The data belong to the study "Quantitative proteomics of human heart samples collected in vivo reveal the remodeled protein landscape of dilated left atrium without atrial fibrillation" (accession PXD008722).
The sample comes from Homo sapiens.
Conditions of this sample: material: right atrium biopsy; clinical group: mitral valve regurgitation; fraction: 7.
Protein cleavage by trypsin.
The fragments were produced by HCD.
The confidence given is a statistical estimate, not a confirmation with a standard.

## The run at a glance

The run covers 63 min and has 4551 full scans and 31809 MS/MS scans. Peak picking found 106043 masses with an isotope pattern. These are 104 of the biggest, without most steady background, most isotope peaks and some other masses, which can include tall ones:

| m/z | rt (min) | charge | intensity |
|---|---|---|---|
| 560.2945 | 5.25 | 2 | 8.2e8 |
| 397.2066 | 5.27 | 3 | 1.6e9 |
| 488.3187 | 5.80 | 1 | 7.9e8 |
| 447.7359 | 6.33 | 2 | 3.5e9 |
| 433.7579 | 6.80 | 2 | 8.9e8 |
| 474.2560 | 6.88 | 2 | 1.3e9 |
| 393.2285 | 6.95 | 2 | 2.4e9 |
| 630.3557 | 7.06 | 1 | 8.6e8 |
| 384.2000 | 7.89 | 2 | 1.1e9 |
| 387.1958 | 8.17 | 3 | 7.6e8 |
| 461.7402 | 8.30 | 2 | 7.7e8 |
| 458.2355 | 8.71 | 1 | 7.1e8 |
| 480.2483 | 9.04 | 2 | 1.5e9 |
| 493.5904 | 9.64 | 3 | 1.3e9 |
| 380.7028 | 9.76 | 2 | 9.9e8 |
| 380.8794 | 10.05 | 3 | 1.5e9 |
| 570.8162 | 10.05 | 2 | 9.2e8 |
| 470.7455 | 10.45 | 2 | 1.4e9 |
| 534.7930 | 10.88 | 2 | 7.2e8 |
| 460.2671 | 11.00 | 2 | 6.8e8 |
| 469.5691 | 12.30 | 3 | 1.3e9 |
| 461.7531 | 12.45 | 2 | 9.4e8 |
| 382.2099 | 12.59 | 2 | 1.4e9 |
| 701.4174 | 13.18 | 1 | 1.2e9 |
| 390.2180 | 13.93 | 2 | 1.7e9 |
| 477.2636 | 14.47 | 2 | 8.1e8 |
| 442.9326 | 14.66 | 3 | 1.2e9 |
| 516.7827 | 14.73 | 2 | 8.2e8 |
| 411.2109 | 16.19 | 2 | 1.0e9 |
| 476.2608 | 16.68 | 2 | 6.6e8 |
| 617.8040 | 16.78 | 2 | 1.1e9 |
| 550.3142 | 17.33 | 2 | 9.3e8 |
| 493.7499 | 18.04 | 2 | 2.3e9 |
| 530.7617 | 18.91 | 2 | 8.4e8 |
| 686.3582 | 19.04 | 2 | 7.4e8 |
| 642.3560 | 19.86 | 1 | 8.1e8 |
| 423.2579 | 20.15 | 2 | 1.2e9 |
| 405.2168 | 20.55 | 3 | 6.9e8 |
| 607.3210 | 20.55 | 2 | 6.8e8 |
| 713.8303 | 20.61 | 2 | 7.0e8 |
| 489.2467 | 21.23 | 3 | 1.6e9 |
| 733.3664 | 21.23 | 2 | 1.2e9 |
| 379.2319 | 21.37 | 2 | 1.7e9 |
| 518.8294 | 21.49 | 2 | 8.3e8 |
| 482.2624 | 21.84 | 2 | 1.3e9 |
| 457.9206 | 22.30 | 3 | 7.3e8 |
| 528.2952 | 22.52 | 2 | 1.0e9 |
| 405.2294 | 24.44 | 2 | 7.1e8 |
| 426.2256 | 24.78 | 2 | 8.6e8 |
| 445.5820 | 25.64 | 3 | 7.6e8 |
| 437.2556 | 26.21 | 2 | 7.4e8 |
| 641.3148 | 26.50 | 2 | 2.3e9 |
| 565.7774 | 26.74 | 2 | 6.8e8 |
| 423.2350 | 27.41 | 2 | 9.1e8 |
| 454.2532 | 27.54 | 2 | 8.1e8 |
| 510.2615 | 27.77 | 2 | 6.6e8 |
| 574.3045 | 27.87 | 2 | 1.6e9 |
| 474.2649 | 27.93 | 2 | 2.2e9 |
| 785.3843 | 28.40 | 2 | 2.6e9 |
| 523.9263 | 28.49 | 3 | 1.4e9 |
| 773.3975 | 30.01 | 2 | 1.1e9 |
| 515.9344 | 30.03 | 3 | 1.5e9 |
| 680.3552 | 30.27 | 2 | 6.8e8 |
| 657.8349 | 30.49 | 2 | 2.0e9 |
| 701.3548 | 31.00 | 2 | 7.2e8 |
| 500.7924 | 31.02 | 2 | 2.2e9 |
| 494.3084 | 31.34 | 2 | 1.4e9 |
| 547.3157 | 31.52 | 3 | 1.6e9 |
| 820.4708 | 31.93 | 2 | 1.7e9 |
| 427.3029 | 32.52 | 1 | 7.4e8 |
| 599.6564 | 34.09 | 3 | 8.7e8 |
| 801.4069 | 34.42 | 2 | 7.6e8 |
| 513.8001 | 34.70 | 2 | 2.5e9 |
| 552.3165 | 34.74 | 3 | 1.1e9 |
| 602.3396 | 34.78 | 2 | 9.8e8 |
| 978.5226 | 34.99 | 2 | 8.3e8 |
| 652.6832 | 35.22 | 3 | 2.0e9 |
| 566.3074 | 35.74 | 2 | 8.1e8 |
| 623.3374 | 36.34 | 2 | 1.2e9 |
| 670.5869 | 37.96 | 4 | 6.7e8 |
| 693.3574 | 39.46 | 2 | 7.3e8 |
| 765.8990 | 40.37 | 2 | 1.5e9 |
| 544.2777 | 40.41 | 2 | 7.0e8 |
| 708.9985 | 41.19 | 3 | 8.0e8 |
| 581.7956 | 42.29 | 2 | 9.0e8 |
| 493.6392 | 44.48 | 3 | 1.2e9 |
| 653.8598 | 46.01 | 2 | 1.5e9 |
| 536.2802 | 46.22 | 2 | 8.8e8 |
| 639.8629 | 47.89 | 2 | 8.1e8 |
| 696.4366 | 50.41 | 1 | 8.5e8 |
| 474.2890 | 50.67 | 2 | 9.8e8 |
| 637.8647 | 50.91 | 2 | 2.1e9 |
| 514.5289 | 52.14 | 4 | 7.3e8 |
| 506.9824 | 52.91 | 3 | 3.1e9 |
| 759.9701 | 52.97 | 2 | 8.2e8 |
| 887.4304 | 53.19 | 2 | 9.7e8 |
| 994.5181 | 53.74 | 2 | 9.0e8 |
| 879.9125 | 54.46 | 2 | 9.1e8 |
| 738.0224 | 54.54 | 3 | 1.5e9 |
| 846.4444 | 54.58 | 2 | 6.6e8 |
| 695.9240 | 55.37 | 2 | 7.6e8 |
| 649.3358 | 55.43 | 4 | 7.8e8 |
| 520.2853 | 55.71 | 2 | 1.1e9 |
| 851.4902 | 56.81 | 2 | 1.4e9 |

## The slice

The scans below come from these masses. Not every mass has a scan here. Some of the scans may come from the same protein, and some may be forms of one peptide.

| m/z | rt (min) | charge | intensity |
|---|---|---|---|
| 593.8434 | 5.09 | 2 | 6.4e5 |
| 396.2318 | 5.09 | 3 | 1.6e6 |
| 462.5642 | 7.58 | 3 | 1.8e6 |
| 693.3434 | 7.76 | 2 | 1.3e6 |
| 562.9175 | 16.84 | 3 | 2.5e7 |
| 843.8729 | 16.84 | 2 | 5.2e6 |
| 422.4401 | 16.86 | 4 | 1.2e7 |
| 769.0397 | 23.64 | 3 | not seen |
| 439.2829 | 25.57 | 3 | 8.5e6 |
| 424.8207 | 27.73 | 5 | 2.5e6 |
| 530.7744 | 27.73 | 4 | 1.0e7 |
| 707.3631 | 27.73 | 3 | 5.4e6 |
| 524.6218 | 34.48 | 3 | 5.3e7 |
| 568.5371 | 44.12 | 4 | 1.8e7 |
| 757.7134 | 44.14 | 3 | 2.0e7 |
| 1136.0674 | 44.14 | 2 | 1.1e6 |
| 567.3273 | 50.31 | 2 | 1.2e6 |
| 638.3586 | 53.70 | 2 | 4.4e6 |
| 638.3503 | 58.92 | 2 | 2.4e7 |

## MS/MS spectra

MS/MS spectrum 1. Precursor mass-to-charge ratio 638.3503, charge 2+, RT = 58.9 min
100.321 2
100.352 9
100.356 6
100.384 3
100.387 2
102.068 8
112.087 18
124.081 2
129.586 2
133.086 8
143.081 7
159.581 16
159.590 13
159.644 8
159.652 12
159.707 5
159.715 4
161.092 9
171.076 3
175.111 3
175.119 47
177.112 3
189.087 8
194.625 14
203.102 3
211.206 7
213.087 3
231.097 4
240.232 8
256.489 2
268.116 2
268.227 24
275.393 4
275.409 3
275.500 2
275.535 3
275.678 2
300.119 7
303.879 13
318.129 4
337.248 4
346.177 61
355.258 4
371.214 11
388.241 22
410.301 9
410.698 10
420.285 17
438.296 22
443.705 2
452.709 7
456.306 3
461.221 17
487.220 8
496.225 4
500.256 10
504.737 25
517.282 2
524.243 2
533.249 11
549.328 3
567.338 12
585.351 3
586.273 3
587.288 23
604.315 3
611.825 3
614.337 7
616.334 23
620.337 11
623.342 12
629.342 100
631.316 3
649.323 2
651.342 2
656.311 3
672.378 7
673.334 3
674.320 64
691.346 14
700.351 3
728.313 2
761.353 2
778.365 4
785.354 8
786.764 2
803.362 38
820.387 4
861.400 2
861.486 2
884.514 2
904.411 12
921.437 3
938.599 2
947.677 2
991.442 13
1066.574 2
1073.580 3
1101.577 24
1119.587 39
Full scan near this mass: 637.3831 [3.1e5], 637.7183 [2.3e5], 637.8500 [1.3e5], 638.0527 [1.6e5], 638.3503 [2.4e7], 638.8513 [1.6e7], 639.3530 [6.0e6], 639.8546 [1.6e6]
Labelled peaks: 175.119 [y1], 388.241 [y3], 517.282 [y4], 604.315 [y5], 691.346 [y6], 346.177 [y6^2], 820.387 [y7], 410.698 [y7^2], 921.437 [y8], 461.221 [y8^2], 504.737 [y9^2], 268.227 [b1], 355.258 [b2], 456.306 [b3], 585.351 [b4], 672.378 [b5], 1101.577 [b9], 371.214 [y3-NH3], 500.256 [y4-NH3], 587.288 [y5-NH3], 673.334 [y6-H2O], 674.320 [y6-NH3], 803.362 [y7-NH3], 904.411 [y8-NH3], 452.709 [y8-NH3^2], 991.442 [y9-NH3], 496.225 [y9-NH3^2], 337.248 [b2-H2O], 438.296 [b3-H2O], 567.338 [b4-H2O], 240.232 [a1], 1073.580 [a9], 629.342 [prec-H2O^2], 161.092 [internal ST-CO], 171.076 [internal ST-H2O], 189.087 [internal ST], 203.102 [internal TE-CO], 213.087 [internal TE-H2O], 231.097 [internal TE], 300.119 [internal STE-H2O], 318.129 [internal STE], 112.087 [imm(R-NH3)]
Possible sequences:
  [+210.1984]-GSTESSEGRR (0.90)
From: MICOS complex subunit MIC25 (CHCHD6, Q9BRQ6)

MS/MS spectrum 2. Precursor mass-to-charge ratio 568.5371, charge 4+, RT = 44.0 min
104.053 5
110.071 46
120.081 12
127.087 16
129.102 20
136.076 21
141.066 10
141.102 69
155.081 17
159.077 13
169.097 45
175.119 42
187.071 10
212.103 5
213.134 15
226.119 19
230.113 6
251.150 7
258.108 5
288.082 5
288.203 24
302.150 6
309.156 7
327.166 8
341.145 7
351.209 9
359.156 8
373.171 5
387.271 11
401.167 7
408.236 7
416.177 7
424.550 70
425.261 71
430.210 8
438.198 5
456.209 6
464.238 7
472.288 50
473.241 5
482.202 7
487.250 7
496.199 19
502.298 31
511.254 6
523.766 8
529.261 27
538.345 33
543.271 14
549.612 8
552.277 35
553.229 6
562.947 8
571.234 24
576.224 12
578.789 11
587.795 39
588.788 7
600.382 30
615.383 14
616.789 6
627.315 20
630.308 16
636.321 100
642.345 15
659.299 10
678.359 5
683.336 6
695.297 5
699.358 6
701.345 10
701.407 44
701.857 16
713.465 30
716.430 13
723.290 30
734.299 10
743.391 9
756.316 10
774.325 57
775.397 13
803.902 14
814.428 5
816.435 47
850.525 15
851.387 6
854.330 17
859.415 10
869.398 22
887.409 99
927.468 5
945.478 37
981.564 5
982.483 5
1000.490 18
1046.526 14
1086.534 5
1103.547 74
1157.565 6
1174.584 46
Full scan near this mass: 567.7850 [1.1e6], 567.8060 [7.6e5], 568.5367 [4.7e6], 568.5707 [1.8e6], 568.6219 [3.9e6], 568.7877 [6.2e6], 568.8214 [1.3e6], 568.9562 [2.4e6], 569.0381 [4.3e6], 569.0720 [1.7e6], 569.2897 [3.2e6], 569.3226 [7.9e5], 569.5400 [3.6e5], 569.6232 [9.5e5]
Labelled peaks: 175.119 [y1], 288.203 [y2], 425.261 [y3], 213.134 [y3^2], 538.345 [y4], 701.407 [y5], 351.209 [y5^2], 816.435 [y6], 945.478 [y7], 473.241 [y7^2], 1046.526 [y8], 523.766 [y8^2], 1103.547 [y9], 552.277 [y9^2], 1174.584 [y10], 587.795 [y10^2], 636.321 [y11^2], 424.550 [y11^3], 187.071 [b2], 258.108 [b3], 359.156 [b4], 487.250 [b5], 659.299 [b7], 774.325 [b8], 887.409 [b9], 1000.490 [b10], 408.236 [y3-NH3], 927.468 [y7-H2O], 464.238 [y7-H2O^2], 543.271 [y9-H2O^2], 1157.565 [y10-NH3], 578.789 [y10-H2O^2], 627.315 [y11-H2O^2], 341.145 [b4-H2O], 756.316 [b8-H2O], 869.398 [b9-H2O], 982.483 [b10-H2O], 159.077 [a2], 230.113 [a3], 859.415 [a9], 141.102 [internal PA-CO], 169.097 [internal PA], 226.119 [internal PAG], 251.150 [internal IH], 288.082 [internal GDD], 327.166 [internal PAGT], 401.167 [internal GDDL], 416.177 [internal KGDD], 456.209 [internal PAGTE], 571.234 [internal PAGTED], 110.071 [imm(H)], 136.076 [imm(Y)]
Possible sequences:
  ADATKGDDLLPAGTEDYIHIR (0.99)
From: Eukaryotic translation initiation factor 1b (EIF1B, O60739)

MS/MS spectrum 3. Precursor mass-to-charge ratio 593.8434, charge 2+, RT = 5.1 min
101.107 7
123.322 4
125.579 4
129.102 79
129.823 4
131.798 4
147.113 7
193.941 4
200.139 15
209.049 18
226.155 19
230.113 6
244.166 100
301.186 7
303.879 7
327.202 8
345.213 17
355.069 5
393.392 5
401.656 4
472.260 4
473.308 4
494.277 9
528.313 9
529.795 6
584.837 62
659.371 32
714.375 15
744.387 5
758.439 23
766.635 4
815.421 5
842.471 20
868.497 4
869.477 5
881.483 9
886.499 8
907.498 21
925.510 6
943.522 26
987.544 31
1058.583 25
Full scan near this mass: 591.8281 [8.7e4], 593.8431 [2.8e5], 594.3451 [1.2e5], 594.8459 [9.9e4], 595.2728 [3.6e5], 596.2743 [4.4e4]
Labelled peaks: 147.113 [y1], 244.166 [y2], 345.213 [y3], 473.308 [y4], 659.371 [y6], 758.439 [y7], 886.499 [y8], 987.544 [y9], 494.277 [y9^2], 1058.583 [y10], 529.795 [y10^2], 200.139 [b2], 301.186 [b3], 528.313 [b5], 714.375 [b7], 842.471 [b8], 943.522 [b9], 472.260 [b9^2], 129.102 [y1-H2O], 226.155 [y2-H2O], 327.202 [y3-H2O], 869.477 [y8-NH3], 925.510 [b9-H2O], 101.107 [a1], 584.837 [prec-H2O^2], 230.113 [internal TQ]
Possible sequences:
  KATQVGEKTPK (0.99)
From: Vasodilator-stimulated phosphoprotein (VASP, P50552)

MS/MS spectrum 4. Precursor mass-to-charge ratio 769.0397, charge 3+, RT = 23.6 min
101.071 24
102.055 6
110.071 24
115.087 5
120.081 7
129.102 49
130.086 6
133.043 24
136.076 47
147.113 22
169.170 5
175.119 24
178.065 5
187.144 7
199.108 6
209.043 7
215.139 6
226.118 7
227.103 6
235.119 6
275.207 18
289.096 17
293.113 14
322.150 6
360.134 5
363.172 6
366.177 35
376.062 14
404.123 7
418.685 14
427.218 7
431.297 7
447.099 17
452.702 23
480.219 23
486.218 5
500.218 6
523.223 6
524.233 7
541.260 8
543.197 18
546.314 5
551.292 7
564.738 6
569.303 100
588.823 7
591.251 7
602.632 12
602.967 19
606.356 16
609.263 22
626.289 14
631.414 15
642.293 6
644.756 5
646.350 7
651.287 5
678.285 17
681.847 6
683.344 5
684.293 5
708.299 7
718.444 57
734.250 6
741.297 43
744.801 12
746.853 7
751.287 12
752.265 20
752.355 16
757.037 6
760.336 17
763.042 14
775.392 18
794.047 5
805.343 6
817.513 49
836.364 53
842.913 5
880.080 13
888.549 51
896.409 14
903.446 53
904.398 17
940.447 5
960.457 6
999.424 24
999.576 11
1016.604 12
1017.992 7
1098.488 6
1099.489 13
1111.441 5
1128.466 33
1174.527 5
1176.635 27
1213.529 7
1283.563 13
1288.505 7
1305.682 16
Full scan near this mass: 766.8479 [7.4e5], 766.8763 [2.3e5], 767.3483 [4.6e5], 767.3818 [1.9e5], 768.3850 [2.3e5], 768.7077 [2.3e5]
Labelled peaks: 147.113 [y1], 275.207 [y2], 431.297 [y4], 631.414 [y6], 718.444 [y7], 817.513 [y8], 888.549 [y9], 1016.604 [y10], 1176.635 [y11], 588.823 [y11^2], 1305.682 [y12], 523.223 [b5], 651.287 [b6], 708.299 [b7], 836.364 [b8], 418.685 [b8^2], 999.424 [b9], 500.218 [b9^2], 1128.466 [b10], 564.738 [b10^2], 1288.505 [b11], 644.756 [b11^2], 129.102 [y1-H2O], 130.086 [y1-NH3], 999.576 [y10-NH3], 940.447 [y17-NH3^2], 1111.441 [b10-NH3], 115.087 [a2], 360.134 [internal C[+57.0215]QA], 101.071 [imm(Q)], 102.055 [imm(E)], 110.071 [imm(H)], 133.043 [imm(C(cam))], 136.076 [imm(Y)]
Possible sequences:
  AAQHDQGQYEC[+57.0215]QAVSSLGVKK at M+1 (0.99)
From: Probable oxidoreductase PXDNL (PXDNL, A1KZ92)

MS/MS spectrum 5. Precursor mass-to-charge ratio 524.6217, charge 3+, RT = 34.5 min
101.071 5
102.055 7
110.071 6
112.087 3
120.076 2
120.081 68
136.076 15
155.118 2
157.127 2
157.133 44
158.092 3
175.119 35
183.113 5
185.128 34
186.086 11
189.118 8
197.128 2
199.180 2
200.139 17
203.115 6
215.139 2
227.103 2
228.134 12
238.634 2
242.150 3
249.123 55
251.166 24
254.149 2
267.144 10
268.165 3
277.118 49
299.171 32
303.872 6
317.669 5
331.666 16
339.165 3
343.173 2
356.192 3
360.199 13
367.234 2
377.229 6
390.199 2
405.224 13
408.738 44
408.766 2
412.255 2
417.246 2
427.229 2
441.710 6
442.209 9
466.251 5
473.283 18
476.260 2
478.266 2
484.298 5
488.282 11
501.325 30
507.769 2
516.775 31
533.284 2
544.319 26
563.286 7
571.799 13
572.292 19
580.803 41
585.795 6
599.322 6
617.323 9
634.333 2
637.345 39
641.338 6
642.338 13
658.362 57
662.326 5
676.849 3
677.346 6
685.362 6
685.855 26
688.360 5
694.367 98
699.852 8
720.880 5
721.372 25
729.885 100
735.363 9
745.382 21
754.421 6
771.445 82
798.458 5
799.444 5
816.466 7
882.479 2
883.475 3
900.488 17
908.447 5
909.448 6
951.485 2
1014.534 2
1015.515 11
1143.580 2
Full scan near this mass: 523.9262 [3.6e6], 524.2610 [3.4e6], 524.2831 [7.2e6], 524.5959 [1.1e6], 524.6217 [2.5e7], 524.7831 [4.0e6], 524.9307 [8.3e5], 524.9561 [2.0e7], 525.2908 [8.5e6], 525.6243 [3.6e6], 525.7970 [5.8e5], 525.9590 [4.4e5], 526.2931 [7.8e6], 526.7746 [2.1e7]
Labelled peaks: 175.119 [y1], 417.246 [y3], 488.282 [y4], 617.323 [y5], 694.367 [y11^2], 729.885 [y12^2], 185.128 [b2], 478.266 [b8^2], 158.092 [y1-NH3], 685.362 [y11-H2O^2], 685.855 [y11-NH3^2], 720.880 [y12-H2O^2], 721.372 [y12-NH3^2], 157.133 [a2], 102.055 [imm(E)], 112.087 [imm(R-NH3)]
Possible sequences:
  LARELESREAELR (0.65)
From: MICOS complex subunit MIC25 (CHCHD6, Q9BRQ6), if the peptide is right

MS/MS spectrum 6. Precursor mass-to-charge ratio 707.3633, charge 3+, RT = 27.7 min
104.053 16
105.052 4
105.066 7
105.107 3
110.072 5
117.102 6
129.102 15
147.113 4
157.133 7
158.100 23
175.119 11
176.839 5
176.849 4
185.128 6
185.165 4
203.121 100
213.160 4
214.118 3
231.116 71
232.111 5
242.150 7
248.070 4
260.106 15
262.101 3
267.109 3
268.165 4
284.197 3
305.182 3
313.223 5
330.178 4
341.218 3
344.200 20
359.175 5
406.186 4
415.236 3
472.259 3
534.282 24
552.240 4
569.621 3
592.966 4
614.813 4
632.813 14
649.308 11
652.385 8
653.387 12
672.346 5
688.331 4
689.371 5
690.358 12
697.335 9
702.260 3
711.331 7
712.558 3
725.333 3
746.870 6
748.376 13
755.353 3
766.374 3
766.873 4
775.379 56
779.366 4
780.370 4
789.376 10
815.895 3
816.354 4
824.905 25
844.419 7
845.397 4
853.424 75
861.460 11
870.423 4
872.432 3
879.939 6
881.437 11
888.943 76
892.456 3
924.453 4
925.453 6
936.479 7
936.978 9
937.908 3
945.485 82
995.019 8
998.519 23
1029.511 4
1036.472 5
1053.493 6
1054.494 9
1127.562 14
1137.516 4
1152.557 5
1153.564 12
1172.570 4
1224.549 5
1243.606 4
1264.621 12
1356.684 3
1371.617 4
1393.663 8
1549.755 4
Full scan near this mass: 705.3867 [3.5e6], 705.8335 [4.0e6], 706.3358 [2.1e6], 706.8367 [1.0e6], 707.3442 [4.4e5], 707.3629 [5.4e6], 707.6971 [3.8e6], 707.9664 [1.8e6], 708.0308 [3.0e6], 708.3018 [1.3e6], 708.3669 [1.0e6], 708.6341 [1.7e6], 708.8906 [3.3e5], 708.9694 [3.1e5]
Labelled peaks: 147.113 [y1], 534.282 [y4], 649.308 [y5], 748.376 [y6], 861.460 [y7], 998.519 [y8], 1127.562 [y9], 1264.621 [y10], 632.813 [y10^2], 1393.663 [y11], 697.335 [y11^2], 746.870 [y12^2], 1549.755 [y13], 775.379 [y13^2], 853.424 [y15^2], 888.943 [y16^2], 592.966 [y16^3], 945.485 [y17^2], 995.019 [y18^2], 231.116 [b2], 344.200 [b3], 415.236 [b4], 472.259 [b5], 129.102 [y1-H2O], 688.331 [y11-H2O^2], 766.374 [y13-H2O^2], 766.873 [y13-NH3^2], 879.939 [y16-H2O^2], 936.479 [y17-H2O^2], 936.978 [y17-NH3^2], 203.121 [a2], 157.133 [internal LA-CO], 185.128 [internal LA], 185.165 [internal VL-CO], 213.160 [internal VL], 214.118 [internal GVG], 242.150 [internal LAG], 267.109 [internal EH], 284.197 [internal VLA], 341.218 [internal VLAG], 104.053 [imm(M)], 110.072 [imm(H)]
Possible sequences:
  MVLAGVGVEHEHLVDC[+57.0215]ARK (0.99)
From: Mitochondrial-processing peptidase subunit alpha (PMPCA, Q10713)

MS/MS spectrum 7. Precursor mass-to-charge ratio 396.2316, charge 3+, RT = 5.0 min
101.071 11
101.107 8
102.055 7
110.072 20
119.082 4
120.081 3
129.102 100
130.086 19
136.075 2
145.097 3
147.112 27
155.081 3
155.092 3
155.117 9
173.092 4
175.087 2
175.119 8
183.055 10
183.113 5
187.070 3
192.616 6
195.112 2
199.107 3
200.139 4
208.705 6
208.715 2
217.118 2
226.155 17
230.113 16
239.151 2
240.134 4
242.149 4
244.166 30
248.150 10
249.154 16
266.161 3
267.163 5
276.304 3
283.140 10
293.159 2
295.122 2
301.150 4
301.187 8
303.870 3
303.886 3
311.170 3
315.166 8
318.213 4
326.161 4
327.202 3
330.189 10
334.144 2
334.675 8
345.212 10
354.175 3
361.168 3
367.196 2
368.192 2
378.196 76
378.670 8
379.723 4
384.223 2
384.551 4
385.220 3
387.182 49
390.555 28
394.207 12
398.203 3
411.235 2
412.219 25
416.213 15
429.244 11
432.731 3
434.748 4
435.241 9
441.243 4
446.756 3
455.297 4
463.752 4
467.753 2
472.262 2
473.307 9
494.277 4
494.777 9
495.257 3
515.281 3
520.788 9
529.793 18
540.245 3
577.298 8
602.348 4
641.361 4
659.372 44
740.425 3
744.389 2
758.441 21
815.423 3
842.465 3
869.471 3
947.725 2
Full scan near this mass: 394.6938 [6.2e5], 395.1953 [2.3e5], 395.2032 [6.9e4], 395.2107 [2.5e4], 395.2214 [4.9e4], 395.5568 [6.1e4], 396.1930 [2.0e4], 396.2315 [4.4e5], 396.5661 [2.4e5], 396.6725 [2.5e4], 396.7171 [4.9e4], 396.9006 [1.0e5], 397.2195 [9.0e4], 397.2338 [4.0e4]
The same neutral mass as scan 3, at another charge and at about the same time. Shared peaks include scan 3's y1, y2, y3, y4, y6, y7, y9^2 and y10^2.
Labelled peaks: 147.112 [y1], 244.166 [y2], 345.212 [y3], 473.307 [y4], 602.348 [y5], 659.372 [y6], 330.189 [y6^2], 758.441 [y7], 379.723 [y7^2], 494.277 [y9^2], 529.793 [y10^2], 200.139 [b2], 301.187 [b3], 429.244 [b4], 842.465 [b8], 472.262 [b9^2], 520.788 [b10^2], 129.102 [y1-H2O], 130.086 [y1-NH3], 226.155 [y2-H2O], 327.202 [y3-H2O], 455.297 [y4-H2O], 641.361 [y6-H2O], 740.425 [y7-H2O], 869.471 [y8-NH3], 434.748 [y8-H2O^2], 435.241 [y8-NH3^2], 183.113 [b2-NH3], 411.235 [b4-H2O], 412.219 [b4-NH3], 463.752 [b9-NH3^2], 101.107 [a1], 390.555 [prec-NH3^3], 283.140 [internal ATQ-H2O], 301.150 [internal ATQ], 315.166 [internal GEK], 416.213 [internal GEKT], 101.071 [imm(Q)], 102.055 [imm(E)]
Possible sequences:
  KATQVGEKTPK (0.99)
From: Vasodilator-stimulated phosphoprotein (VASP, P50552)

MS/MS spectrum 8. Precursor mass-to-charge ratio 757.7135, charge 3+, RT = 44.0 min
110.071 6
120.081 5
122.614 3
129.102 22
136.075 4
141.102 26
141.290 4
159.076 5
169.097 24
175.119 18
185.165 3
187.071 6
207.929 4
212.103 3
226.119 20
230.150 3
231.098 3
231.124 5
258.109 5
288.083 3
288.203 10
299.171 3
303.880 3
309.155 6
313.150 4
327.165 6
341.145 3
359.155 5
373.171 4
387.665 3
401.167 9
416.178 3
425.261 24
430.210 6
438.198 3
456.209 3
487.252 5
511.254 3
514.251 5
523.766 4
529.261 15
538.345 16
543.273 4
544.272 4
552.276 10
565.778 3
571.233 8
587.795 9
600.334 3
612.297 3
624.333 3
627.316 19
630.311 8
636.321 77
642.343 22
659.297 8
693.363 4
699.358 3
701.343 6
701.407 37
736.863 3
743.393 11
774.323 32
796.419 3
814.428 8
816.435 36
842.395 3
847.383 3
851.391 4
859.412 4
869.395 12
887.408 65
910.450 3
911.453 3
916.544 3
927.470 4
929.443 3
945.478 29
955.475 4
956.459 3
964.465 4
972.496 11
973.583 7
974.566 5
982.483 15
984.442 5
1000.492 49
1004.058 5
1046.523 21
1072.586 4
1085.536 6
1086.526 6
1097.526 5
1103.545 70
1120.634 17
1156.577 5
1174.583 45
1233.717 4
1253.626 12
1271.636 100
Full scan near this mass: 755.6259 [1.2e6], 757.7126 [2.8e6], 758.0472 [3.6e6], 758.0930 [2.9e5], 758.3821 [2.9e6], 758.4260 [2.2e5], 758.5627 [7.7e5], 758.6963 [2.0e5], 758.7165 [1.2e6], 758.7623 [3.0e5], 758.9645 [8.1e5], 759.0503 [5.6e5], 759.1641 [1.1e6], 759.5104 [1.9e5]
The same neutral mass as scan 2, in a different charge state and at about the same time. Recurring here: scan 2's y7, y8, y8^2, y9, y9^2, y10, y10^2 and y11^2.
Labelled peaks: 175.119 [y1], 288.203 [y2], 425.261 [y3], 538.345 [y4], 701.407 [y5], 816.435 [y6], 945.478 [y7], 1046.523 [y8], 523.766 [y8^2], 1103.545 [y9], 552.276 [y9^2], 1174.583 [y10], 587.795 [y10^2], 1271.636 [y11], 636.321 [y11^2], 187.071 [b2], 258.109 [b3], 359.155 [b4], 487.252 [b5], 544.272 [b6], 659.297 [b7], 774.323 [b8], 387.665 [b8^2], 887.408 [b9], 1000.492 [b10], 927.470 [y7-H2O], 1085.536 [y9-H2O], 1086.526 [y9-NH3], 543.273 [y9-H2O^2], 1156.577 [y10-H2O], 1253.626 [y11-H2O], 627.316 [y11-H2O^2], 341.145 [b4-H2O], 869.395 [b9-H2O], 982.483 [b10-H2O], 159.076 [a2], 859.412 [a9], 972.496 [a10], 141.102 [internal PA-CO], 169.097 [internal PA], 226.119 [internal PAG], 230.150 [internal TK], 231.098 [internal TE], 288.083 [internal GDD], 327.165 [internal PAGT], 401.167 [internal GDDL], 416.178 [internal KGDD], 456.209 [internal PAGTE], 571.233 [internal PAGTED], 110.071 [imm(H)], 136.075 [imm(Y)]
Possible sequences:
  ADATKGDDLLPAGTEDYIHIR (0.99)
From: Eukaryotic translation initiation factor 1b (EIF1B, O60739)

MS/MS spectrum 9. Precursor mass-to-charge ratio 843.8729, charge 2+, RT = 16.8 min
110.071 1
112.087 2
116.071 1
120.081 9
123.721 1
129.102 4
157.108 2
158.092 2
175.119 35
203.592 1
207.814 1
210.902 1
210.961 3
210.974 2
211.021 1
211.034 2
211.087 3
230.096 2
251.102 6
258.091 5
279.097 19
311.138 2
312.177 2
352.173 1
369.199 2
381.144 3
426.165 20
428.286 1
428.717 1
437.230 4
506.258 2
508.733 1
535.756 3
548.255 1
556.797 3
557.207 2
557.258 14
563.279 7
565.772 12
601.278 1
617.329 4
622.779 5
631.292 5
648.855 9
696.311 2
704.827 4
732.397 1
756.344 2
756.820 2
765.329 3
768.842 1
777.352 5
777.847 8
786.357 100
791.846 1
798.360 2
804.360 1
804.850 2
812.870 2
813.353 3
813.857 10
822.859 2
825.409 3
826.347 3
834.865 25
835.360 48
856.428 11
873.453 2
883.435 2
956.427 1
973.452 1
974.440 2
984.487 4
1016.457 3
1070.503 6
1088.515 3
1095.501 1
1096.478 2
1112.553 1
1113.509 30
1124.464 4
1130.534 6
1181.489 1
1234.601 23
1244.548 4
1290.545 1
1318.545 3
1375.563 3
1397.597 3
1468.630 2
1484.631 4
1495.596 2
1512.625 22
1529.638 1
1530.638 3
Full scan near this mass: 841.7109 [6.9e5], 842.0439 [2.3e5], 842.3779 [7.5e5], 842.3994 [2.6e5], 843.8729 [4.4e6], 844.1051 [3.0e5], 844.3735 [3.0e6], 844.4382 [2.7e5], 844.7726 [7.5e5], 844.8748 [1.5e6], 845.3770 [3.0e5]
Labelled peaks: 175.119 [y1], 312.177 [y2], 369.199 [y3], 506.258 [y4], 563.279 [y5], 873.453 [y8], 437.230 [y8^2], 1130.534 [y10], 565.772 [y10^2], 631.292 [y11^2], 704.827 [y12^2], 786.357 [y13^2], 279.097 [b2], 426.165 [b3], 557.207 [b4], 1124.464 [b9], 1181.489 [b10], 1318.545 [b11], 1375.563 [b12], 1512.625 [b13], 756.820 [b13^2], 157.108 [y1-H2O], 158.092 [y1-NH3], 352.173 [y3-NH3], 856.428 [y8-NH3], 428.717 [y8-NH3^2], 1016.457 [y9-NH3], 508.733 [y9-NH3^2], 1113.509 [y10-NH3], 557.258 [y10-NH3^2], 1244.548 [y11-NH3], 622.779 [y11-NH3^2], 696.311 [y12-NH3^2], 777.847 [y13-NH3^2], 1495.596 [b13-NH3], 251.102 [a2], 1290.545 [a11], 1484.631 [a13], 834.865 [prec-H2O^2], 835.360 [prec-NH3^2], 230.096 [internal PC[+57.0215]-CO], 258.091 [internal PC[+57.0215]], 311.138 [internal YF], 110.071 [imm(H)], 112.087 [imm(R-NH3)], 120.081 [imm(F)]
Possible sequences:
  DYFMPC[+57.0215]PGRGHGHR (0.99)
From: Hemopexin (HPX, P02790)

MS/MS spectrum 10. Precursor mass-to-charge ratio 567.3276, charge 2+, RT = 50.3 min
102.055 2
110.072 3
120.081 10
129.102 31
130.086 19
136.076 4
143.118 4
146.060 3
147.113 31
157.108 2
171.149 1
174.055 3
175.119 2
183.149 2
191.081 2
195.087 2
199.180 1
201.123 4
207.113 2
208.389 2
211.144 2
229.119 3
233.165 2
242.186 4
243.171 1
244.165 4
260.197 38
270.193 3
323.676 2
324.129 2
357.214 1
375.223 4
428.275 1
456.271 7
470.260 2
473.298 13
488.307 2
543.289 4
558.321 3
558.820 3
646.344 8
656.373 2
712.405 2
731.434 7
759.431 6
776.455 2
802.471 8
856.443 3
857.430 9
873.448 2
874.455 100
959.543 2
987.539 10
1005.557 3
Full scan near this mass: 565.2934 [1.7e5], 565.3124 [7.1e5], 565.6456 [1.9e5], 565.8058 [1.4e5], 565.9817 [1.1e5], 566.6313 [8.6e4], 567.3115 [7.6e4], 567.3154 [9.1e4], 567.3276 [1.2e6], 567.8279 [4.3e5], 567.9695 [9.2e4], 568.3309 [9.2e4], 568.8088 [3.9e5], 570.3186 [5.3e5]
Labelled peaks: 147.113 [y1], 260.197 [y2], 375.223 [y3], 488.307 [y4], 270.193 [b2], 456.271 [b3], 646.344 [b4], 323.676 [b4^2], 759.431 [b5], 874.455 [b6], 987.539 [b7], 129.102 [y1-H2O], 130.086 [y1-NH3], 242.186 [y2-H2O], 243.171 [y2-NH3], 357.214 [y3-H2O], 856.443 [b6-H2O], 857.430 [b6-NH3], 428.275 [a3], 731.434 [a5], 959.543 [a7], 558.321 [prec-H2O^2], 201.123 [internal LD-CO], 229.119 [internal LD], 558.820 [prec-H2O^2 isotope]
Possible sequences:
  RLWW[+3.9949]LDLK (0.85)
From: Hemopexin (HPX, P02790)

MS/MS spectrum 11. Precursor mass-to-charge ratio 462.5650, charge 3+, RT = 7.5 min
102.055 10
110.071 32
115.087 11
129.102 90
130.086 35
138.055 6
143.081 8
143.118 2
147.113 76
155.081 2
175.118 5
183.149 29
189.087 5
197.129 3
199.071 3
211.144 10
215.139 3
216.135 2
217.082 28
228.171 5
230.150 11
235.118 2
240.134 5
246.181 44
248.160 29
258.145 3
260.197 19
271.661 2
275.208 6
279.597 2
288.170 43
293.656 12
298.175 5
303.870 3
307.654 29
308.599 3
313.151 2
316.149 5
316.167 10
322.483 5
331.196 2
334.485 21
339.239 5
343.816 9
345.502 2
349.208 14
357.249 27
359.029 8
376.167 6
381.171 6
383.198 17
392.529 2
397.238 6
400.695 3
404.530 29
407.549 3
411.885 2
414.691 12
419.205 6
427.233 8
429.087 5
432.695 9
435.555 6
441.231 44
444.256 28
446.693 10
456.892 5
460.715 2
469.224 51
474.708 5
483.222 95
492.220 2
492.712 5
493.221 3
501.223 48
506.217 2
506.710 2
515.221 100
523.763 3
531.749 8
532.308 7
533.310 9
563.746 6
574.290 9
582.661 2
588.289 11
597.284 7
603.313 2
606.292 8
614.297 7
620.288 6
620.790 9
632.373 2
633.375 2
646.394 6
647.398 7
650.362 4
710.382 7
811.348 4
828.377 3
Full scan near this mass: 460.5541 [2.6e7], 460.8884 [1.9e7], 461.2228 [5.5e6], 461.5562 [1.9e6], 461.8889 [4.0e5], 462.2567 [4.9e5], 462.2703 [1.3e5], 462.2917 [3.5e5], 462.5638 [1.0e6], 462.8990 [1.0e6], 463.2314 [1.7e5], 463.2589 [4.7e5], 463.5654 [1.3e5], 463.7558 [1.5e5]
Labelled peaks: 147.113 [y1], 260.197 [y2], 357.249 [y3], 614.297 [b5], 307.654 [b5^2], 381.171 [b6^2], 446.693 [b7^2], 515.221 [b8^2], 563.746 [b9^2], 620.288 [b10^2], 129.102 [y1-H2O], 130.086 [y1-NH3], 339.239 [y3-H2O], 606.292 [y10-H2O^2], 828.377 [b7-CH4SO], 506.217 [b8-H2O^2], 506.710 [b8-NH3^2], 441.231 [prec-CH4SO^3], 456.892 [prec-NH3^3], 102.055 [imm(E)], 110.071 [imm(H)], 620.790 [b10^2 isotope]
Possible sequences:
  RRGEDM[+15.9949]MHPLK (0.90)
  RRGEDMM[+15.9949]HPLK (0.05)
From: DnaJ homolog subfamily A member 2 (DNAJA2, O60884)

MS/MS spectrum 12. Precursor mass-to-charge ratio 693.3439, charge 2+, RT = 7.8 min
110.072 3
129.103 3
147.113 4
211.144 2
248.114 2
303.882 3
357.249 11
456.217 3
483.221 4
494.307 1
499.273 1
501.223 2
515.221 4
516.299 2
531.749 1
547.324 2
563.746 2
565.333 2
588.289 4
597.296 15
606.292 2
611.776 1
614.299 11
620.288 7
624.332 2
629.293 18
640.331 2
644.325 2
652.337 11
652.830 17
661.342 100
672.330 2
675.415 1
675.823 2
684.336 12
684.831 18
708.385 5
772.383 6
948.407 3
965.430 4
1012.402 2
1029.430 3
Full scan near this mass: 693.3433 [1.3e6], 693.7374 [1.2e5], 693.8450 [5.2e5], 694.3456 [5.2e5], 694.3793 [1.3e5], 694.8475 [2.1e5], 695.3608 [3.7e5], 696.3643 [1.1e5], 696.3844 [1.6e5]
Same neutral mass as scan 11, at another charge and at about the same time. The peaks in common include scan 11's b5, b8^2, b9^2, b10^2, y1 and y3.
Labelled peaks: 147.113 [y1], 357.249 [y3], 494.307 [y4], 772.383 [y6], 499.273 [b4], 614.299 [b5], 1029.430 [b8], 515.221 [b8^2], 563.746 [b9^2], 620.288 [b10^2], 129.103 [y1-H2O], 708.385 [y6-CH4SO], 606.292 [y10-H2O^2], 965.430 [b8-CH4SO], 1012.402 [b8-NH3], 611.776 [b10-NH3^2], 661.342 [prec-CH4SO^2], 684.336 [prec-H2O^2], 684.831 [prec-NH3^2], 110.072 [imm(H)]
Possible sequences:
  RRGEDM[+15.9949]MHPLK (0.55)
  RRGEDMM[+15.9949]HPLK (0.45)
From: DnaJ homolog subfamily A member 2 (DNAJA2, O60884)

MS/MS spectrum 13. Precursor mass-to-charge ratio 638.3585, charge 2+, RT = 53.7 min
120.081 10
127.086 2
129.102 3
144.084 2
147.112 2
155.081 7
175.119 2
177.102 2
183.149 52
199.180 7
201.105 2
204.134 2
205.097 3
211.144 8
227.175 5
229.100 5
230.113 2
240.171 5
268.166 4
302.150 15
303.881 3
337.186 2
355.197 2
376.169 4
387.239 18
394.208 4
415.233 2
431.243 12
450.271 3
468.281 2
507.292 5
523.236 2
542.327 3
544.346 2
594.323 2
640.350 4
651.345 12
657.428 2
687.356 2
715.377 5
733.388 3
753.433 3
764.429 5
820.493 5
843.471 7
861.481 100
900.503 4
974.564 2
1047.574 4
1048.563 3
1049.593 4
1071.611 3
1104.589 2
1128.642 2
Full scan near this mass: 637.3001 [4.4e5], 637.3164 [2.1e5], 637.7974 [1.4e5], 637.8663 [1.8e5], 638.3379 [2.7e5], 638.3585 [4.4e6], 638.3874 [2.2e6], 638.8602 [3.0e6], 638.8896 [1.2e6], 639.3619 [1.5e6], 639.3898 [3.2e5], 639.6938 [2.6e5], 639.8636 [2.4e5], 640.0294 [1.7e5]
Labelled peaks: 147.112 [y1], 337.186 [y2], 394.208 [y3], 507.292 [y4], 594.323 [y5], 651.345 [y6], 764.429 [y7], 861.481 [y8], 431.243 [y8^2], 974.564 [y9], 1071.611 [y10], 1128.642 [y11], 205.097 [b2], 302.150 [b3], 415.233 [b4], 129.102 [y1-H2O], 843.471 [y8-H2O], 177.102 [a2], 387.239 [a4], 127.086 [internal GP-CO], 155.081 [internal GP], 183.149 [internal PI-CO], 211.144 [internal PI], 268.166 [internal GPI], 355.197 [internal PLGS], 468.281 [internal PLGSL], 120.081 [imm(F)]
Possible sequences:
  FGPIPLGSLGW[+3.9949]K (0.90)
From: NADH dehydrogenase [ubiquinone] 1 alpha subcomplex subunit 9, mitochondrial (NDUFA9, Q16795)

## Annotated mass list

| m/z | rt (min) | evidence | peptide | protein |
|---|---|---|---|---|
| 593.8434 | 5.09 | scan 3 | KATQVGEKTPK | VASP |
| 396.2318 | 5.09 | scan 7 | KATQVGEKTPK | VASP |
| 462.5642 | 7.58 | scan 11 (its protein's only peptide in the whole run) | RRGEDM[+15.9949]MHPLK (site uncertain) | DNAJA2 (rests on one peptide) |
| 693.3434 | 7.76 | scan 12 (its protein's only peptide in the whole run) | RRGEDM[+15.9949]MHPLK (site uncertain) | DNAJA2 (rests on one peptide) |
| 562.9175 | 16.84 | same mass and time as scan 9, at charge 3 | DYFMPC[+57.0215]PGRGHGHR | HPX |
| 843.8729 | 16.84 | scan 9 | DYFMPC[+57.0215]PGRGHGHR | HPX |
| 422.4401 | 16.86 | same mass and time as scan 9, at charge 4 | DYFMPC[+57.0215]PGRGHGHR | HPX |
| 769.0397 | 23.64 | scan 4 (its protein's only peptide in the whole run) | AAQHDQGQYEC[+57.0215]QAVSSLGVKK at M+1 | PXDNL (rests on one peptide) |
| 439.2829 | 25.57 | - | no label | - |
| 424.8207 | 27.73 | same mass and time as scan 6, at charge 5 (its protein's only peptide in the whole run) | MVLAGVGVEHEHLVDC[+57.0215]ARK | PMPCA (rests on one peptide) |
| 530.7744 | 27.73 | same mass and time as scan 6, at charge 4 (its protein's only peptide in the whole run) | MVLAGVGVEHEHLVDC[+57.0215]ARK | PMPCA (rests on one peptide) |
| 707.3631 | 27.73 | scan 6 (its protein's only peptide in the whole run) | MVLAGVGVEHEHLVDC[+57.0215]ARK | PMPCA (rests on one peptide) |
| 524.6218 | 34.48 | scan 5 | LARELESREAELR (uncertain) | CHCHD6, if the peptide is right |
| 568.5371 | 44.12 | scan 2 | ADATKGDDLLPAGTEDYIHIR | EIF1B |
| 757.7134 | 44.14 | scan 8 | ADATKGDDLLPAGTEDYIHIR | EIF1B |
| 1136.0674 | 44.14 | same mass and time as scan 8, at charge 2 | ADATKGDDLLPAGTEDYIHIR | EIF1B |
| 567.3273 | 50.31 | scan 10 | RLWW[+3.9949]LDLK | HPX |
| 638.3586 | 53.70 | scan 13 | FGPIPLGSLGW[+3.9949]K | NDUFA9 |
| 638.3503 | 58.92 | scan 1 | [+210.1984]-GSTESSEGRR | CHCHD6 |

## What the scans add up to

- Scans 9 and 10: 2 peptides of Hemopexin (HPX, P02790). These scans cover residues 226-239 and 379-386 of its 462 residues.